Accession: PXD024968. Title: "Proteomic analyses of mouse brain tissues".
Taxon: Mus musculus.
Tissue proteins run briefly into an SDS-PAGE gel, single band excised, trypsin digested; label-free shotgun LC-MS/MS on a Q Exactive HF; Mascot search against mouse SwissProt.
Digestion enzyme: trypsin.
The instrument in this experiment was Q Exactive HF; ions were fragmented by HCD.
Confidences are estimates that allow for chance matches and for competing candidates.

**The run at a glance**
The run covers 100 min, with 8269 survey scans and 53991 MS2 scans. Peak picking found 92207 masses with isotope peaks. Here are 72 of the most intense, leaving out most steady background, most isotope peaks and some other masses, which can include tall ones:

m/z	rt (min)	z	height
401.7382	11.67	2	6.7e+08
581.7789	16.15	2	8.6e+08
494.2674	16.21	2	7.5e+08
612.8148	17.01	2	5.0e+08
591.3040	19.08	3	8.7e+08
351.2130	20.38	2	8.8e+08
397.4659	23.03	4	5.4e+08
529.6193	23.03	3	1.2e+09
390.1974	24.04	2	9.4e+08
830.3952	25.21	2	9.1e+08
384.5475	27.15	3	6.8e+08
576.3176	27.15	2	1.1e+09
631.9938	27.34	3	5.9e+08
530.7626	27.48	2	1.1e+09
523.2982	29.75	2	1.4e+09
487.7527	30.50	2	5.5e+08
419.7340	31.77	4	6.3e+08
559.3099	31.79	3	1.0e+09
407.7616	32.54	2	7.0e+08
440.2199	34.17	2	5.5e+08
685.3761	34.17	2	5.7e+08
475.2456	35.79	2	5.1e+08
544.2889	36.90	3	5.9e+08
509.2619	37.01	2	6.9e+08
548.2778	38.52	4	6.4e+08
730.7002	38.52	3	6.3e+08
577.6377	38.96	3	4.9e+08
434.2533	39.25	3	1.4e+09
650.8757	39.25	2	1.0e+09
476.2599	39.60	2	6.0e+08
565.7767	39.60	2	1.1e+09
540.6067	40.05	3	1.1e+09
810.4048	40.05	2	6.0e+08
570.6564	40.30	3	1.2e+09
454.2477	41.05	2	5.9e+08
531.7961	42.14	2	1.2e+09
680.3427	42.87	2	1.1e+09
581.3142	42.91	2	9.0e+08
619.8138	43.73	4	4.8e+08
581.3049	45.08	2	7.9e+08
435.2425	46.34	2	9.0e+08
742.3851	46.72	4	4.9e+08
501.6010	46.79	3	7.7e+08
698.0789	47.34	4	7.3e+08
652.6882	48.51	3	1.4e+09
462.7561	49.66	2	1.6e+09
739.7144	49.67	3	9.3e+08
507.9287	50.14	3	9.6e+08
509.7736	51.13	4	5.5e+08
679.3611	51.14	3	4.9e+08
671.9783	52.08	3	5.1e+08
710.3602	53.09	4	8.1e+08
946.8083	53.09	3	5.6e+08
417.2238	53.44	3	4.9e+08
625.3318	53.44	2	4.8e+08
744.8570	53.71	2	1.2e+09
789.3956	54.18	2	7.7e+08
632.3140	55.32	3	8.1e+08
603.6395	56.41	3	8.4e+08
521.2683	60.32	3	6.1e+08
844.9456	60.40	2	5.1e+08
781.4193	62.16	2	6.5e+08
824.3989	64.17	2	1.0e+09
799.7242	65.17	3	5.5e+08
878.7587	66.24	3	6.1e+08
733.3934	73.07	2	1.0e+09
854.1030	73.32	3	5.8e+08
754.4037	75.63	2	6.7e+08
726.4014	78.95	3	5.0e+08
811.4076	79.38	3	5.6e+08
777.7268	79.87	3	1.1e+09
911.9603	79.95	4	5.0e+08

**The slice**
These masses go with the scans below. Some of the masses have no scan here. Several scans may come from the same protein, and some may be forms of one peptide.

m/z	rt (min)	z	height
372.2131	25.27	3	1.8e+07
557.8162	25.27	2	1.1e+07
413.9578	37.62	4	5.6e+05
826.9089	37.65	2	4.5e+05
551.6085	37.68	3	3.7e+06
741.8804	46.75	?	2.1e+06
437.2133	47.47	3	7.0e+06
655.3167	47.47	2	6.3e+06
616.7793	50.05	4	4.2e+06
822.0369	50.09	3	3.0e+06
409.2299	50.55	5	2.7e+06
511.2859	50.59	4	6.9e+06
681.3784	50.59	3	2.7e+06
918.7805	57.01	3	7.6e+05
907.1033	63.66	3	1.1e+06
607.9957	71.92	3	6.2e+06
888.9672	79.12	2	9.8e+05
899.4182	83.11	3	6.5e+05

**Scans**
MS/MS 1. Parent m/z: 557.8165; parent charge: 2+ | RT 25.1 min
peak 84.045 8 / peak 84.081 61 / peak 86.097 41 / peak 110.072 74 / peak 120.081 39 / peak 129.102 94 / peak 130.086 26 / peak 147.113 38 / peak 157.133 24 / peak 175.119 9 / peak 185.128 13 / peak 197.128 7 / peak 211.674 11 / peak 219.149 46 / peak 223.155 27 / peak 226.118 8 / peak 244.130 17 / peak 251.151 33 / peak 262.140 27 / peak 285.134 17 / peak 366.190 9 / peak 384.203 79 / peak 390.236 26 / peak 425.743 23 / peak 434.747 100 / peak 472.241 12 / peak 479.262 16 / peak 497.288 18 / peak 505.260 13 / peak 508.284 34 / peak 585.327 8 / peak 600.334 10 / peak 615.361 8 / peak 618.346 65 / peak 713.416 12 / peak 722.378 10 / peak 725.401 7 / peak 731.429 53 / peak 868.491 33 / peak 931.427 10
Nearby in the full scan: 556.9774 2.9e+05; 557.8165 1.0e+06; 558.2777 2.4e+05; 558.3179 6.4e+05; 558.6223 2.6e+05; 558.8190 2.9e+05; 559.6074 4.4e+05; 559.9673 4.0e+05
Peak assignments:
147.11,y1 +K
262.14,y2 +D
390.24,y3 +K
505.26,y4 +D
618.35,y5 +L
731.43,y6 +I
868.49,y7 +H
434.75,y7²⁺
508.28,y8²⁺ +F
384.20,b3 +VFH
497.29,b4 +I
725.40,b6 +LD
129.10,y1-H2O
130.09,y1-NH3
244.13,y2-H2O
600.33,y5-H2O
713.42,y6-H2O
425.74,y7-H2O²⁺
366.19,b3-H2O
219.15,a2
223.16,internal-HI-CO
251.15,internal-HI
285.13,internal-FH
472.24,internal-LDKD
479.26,internal-HILD
84.08,imm K-NH3
86.10,imm L/I
110.07,imm H
120.08,imm F
Top candidate: VFHILDKDK - firm, 99%
Protein: Parvalbumin alpha (Pvalb, P32848)

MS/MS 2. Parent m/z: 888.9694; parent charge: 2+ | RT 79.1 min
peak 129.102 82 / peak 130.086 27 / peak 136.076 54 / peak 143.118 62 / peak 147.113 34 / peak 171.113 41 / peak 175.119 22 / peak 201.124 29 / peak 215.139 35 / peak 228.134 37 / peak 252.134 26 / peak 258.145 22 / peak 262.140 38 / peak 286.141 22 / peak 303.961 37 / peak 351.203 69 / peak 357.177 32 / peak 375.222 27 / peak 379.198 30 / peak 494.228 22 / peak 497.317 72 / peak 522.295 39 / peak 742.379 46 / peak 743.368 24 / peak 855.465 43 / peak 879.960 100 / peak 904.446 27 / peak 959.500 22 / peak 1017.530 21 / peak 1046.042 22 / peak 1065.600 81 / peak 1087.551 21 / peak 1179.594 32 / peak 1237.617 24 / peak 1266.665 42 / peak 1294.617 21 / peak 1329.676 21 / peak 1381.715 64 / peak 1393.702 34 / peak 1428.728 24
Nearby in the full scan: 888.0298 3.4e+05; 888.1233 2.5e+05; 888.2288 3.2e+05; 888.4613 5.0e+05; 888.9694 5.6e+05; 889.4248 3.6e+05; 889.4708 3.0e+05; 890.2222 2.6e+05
Peak assignments:
147.11,y1 +K
262.14,y2 +D
375.22,y3 +I
522.30,y4 +F
742.38,y6 +GY
855.47,y7 +L
1065.60,y9 +PI
1266.67,y12 +GGS
1381.72,y13 +D
129.10,y1-H2O
130.09,y1-NH3
379.20,b4-NH3
494.23,b5-NH3
904.45,b10-H2O
1017.53,b11-H2O
1237.62,b13-H2O
879.96,p-H2O²⁺
143.12,internal-AV-CO
171.11,internal-AV
286.14,internal-AVD
136.08,imm Y
Top candidate: QPAVDGGSPILGYFIDK - good, 90%
Protein: Myomesin-1 (Myom1, Q62234)

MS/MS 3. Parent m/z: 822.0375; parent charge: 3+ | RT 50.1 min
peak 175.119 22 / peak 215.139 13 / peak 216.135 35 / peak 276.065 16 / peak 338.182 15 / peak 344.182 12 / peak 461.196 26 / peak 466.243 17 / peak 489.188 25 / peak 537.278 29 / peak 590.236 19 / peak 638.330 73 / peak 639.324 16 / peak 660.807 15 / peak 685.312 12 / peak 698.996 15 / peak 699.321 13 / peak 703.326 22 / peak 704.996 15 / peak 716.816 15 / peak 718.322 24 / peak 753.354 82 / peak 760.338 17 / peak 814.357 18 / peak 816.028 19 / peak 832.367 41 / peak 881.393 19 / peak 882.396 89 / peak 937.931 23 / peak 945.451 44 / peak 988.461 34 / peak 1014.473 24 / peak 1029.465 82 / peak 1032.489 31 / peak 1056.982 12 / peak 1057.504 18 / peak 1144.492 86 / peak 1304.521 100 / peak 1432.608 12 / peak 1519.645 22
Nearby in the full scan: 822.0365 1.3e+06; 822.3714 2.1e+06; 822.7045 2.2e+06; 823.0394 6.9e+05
Peak assignments:
175.12,y1 +R
338.18,y2 +Y
466.24,y3 +Q
537.28,y4 +A
638.33,y5 +T
753.35,y6 +D
882.40,y7 +E
1029.47,y8 +F
1144.49,y9 +D
1304.52,y10 +C(+57.02)
1432.61,y11 +K
716.82,y11²⁺
1519.65,y12 +S
760.34,y12²⁺
881.39,y14²⁺ +EI
937.93,y15²⁺ +L
988.46,y16²⁺ +T
1056.98,y17²⁺ +H
705.00,y17³⁺
489.19,b4
590.24,b5 +T
703.33,b6 +L
832.37,b7 +E
945.45,b8 +I
1032.49,b9 +S
660.81,b11²⁺ +KC(+57.02)
718.32,b12²⁺ +D
685.31,b6-H2O
814.36,b7-H2O
1014.47,b9-H2O
461.20,a4
816.03,p-H2O³⁺
215.14,internal-TL
216.14,internal-SK
276.07,internal-C(+57.02)D
344.18,internal-TLE
Top candidate: YGMHTLEISKC(+57.02)DFEDTAQYR - firm, 99%
Protein: Myomesin-1 (Myom1, Q62234)

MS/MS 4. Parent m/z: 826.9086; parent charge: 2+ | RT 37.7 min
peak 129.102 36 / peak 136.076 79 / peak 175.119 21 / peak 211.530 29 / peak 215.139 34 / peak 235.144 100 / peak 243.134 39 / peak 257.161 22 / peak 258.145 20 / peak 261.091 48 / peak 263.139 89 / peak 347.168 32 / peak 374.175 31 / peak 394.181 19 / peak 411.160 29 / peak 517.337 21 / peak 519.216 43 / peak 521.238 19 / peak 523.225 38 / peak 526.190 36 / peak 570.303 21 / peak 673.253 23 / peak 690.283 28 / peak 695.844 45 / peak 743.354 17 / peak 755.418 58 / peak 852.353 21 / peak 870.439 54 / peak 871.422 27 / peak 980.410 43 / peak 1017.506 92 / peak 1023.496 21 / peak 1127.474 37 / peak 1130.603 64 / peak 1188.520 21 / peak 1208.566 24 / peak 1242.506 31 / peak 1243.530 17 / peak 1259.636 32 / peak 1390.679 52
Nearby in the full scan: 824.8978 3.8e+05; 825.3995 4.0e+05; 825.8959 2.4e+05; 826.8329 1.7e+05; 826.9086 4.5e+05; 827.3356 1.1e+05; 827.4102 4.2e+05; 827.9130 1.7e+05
Peak assignments:
570.30,y5
755.42,y7 +GK
870.44,y8 +D
1017.51,y9 +F
1130.60,y10 +L
1259.64,y11 +E
1390.68,y12 +M
695.84,y12²⁺
263.14,b2 +YV
394.18,b3 +M
523.23,b4 +E
129.10,y1-H2O
257.16,y2-H2O
258.15,y2-NH3
235.14,a2
215.14,internal-EL-CO
243.13,internal-EL
261.09,internal-ME
374.18,internal-MEL
136.08,imm Y
Top candidate: YVMELFDGKTGHQK - firm, 99%
Protein: Myomesin-1 (Myom1, Q62234)
Likely interfering peptide: SGEHDFGAAFDGDGDR, 2+, precursor 826.83. Ions: y1 175.12, y3 347.17, b4 411.16, y5 519.22, b5 526.19, y8 852.35, y10 980.41, y11 1127.47, y12 1242.51

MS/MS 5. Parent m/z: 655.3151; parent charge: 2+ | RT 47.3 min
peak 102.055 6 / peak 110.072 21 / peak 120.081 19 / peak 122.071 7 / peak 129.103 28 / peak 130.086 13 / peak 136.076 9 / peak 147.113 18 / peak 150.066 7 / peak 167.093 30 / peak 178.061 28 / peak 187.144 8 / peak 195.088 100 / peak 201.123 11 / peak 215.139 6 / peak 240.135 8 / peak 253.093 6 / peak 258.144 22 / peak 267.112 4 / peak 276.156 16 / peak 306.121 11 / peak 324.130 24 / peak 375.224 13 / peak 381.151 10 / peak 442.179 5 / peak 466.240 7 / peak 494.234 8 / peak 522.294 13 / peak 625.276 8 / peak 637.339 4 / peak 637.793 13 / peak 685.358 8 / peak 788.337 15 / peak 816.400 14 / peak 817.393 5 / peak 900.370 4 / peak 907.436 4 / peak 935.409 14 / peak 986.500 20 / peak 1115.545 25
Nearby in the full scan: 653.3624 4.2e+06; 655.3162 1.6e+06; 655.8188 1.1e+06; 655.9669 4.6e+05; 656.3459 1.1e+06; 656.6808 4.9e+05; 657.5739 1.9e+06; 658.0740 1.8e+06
Peak assignments:
147.11,y1 +K
276.16,y2 +E
375.22,y3 +V
522.29,y4 +F
685.36,y5 +Y
816.40,y6 +M
986.50,y8 +GI
1115.55,y9 +E
195.09,b2 +GH
324.13,b3 +E
381.15,b4 +G
494.23,b5 +I
625.28,b6 +M
788.34,b7 +Y
935.41,b8 +F
129.10,y1-H2O
130.09,y1-NH3
258.14,y2-H2O
306.12,b3-H2O
167.09,a2
466.24,a5
442.18,internal-MYF
102.06,imm E
110.07,imm H
120.08,imm F
136.08,imm Y
Top candidate: GHEGIMYFVEK - firm, 99%
Protein: Myomesin-1 (Myom1, Q62234)

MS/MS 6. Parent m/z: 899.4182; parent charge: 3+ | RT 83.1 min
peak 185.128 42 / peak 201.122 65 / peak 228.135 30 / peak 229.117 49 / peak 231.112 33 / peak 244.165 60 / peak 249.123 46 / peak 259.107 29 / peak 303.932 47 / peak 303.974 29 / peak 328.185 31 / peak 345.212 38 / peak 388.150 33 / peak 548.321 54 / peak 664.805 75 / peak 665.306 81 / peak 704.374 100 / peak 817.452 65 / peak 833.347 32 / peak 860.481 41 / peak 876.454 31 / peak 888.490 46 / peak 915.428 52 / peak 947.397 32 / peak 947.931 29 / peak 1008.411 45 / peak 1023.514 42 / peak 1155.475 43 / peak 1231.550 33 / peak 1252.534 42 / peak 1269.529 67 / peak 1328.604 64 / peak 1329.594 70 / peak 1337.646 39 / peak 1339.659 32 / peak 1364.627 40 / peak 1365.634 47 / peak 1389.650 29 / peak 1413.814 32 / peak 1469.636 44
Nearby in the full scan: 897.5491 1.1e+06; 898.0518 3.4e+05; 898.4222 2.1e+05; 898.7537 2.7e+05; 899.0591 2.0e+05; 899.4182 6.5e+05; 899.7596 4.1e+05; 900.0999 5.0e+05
Peak assignments:
244.17,y2 +PK
345.21,y3 +T
1008.41,y8
1155.48,y9 +F
1269.53,y10 +N
1469.64,y12 +SL
229.12,b2 +EV
328.19,b3 +V
201.12,a2
Top candidate: EVVVSVDDDGVISLNFEC(+57.02)DQMTPK - good, 90%
Protein: Myomesin-1 (Myom1, Q62234)

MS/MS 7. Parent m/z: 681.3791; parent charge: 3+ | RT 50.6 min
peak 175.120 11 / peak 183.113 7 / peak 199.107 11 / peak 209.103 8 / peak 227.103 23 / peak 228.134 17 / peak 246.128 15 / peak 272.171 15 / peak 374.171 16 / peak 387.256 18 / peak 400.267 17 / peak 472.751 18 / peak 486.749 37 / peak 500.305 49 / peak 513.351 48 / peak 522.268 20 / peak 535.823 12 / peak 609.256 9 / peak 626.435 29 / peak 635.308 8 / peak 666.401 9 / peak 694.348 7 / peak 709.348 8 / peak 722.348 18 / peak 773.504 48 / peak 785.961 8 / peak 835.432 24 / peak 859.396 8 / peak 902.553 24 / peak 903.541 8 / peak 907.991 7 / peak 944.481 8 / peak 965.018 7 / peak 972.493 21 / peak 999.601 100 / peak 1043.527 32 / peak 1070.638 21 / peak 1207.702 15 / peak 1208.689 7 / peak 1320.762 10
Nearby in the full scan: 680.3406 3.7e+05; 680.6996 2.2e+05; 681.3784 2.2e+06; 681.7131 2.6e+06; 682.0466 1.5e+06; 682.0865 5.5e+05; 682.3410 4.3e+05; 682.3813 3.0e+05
Peak assignments:
175.12,y1 +R
272.17,y2 +P
400.27,y3 +K
513.35,y4 +I
626.44,y5 +I
773.50,y6 +F
387.26,y6²⁺
902.55,y7 +E
999.60,y8 +P
500.31,y8²⁺
1070.64,y9 +A
535.82,y9²⁺
1207.70,y10 +H
1320.76,y11 +L
785.96,y13²⁺ +HL
907.99,y15²⁺ +ED
965.02,y16²⁺ +N
228.13,b2 +LN
609.26,b5 +EDH
722.35,b6 +L
835.43,b7 +L
972.49,b8 +H
486.75,b8²⁺
1043.53,b9 +A
522.27,b9²⁺
635.31,b11²⁺ +PE
694.35,a6
199.11,internal-PE-CO
209.10,internal-HA
227.10,internal-PE
374.17,internal-PEF
Top candidate: LNEDHLLHAPEFIIKPR - firm, 99%
Protein: Myomesin-1 (Myom1, Q62234)

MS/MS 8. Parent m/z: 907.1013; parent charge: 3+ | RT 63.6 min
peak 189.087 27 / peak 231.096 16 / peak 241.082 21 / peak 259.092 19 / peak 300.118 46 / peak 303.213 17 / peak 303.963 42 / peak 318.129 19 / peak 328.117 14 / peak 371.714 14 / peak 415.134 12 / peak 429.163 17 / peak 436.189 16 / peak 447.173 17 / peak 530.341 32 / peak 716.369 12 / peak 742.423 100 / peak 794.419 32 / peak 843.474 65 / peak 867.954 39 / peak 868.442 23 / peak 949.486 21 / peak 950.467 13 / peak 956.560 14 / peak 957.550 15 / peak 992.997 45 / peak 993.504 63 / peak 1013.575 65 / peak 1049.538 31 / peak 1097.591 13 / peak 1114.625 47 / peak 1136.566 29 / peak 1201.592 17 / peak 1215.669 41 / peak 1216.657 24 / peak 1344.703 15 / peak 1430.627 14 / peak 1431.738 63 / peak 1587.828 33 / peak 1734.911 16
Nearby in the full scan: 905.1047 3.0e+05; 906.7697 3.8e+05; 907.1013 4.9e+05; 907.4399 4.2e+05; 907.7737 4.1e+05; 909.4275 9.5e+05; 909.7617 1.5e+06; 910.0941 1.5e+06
Peak assignments: none made
Top candidate: unknown

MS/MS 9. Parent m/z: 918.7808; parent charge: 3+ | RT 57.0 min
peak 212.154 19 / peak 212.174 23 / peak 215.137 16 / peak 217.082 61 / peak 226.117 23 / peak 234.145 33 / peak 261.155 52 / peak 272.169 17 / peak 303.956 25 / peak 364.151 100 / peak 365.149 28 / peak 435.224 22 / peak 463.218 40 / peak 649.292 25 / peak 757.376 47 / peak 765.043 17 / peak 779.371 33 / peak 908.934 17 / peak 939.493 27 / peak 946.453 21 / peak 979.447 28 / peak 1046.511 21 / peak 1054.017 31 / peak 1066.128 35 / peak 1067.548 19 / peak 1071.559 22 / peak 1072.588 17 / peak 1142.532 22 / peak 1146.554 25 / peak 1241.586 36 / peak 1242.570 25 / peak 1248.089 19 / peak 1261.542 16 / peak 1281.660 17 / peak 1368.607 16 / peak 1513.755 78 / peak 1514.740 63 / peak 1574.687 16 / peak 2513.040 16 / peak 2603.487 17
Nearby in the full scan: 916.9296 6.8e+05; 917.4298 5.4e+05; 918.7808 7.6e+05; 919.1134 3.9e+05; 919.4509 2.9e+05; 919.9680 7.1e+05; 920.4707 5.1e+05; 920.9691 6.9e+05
Peak assignments:
261.16,y2 +NK
1071.56,y9
1513.76,y13
757.38,y13²⁺
1146.55,y19²⁺
217.08,b2 +SE
364.15,b3 +F
463.22,b4 +V
649.29,b5 +W
979.45,b8 +SKD
1142.53,b9 +Y
1241.59,b10 +V
435.22,a4
Top candidate: SEFVWSKDYVPTEDSPRLEVENK - good, 90%
Protein: Myomesin-1 (Myom1, Q62234)

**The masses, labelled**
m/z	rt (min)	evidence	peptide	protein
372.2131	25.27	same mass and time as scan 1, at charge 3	VFHILDKDK	Pvalb
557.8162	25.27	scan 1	VFHILDKDK	Pvalb
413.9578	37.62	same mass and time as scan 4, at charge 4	YVMELFDGKTGHQK	Myom1
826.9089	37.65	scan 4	YVMELFDGKTGHQK	Myom1
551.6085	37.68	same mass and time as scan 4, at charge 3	YVMELFDGKTGHQK	Myom1
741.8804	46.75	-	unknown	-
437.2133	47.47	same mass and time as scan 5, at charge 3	GHEGIMYFVEK	Myom1
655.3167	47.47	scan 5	GHEGIMYFVEK	Myom1
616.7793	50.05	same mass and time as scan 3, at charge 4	YGMHTLEISKC(+57.02)DFEDTAQYR	Myom1
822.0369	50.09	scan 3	YGMHTLEISKC(+57.02)DFEDTAQYR	Myom1
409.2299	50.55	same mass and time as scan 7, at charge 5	LNEDHLLHAPEFIIKPR	Myom1
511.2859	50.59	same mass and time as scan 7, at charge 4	LNEDHLLHAPEFIIKPR	Myom1
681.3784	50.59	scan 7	LNEDHLLHAPEFIIKPR	Myom1
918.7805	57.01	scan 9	SEFVWSKDYVPTEDSPRLEVENK	Myom1
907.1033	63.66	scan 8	unknown	-
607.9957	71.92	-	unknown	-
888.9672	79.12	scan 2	QPAVDGGSPILGYFIDK	Myom1
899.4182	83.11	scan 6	EVVVSVDDDGVISLNFEC(+57.02)DQMTPK	Myom1

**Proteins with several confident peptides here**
- Scans 2, 3, 4, 5, 6, 7 and 9: 7 peptides of Myomesin-1 (Myom1, Q62234). These scans cover residues 249-265, 313-332, 512-528, 645-655, 1125-1171 and 1511-1524 of its 1667 residues.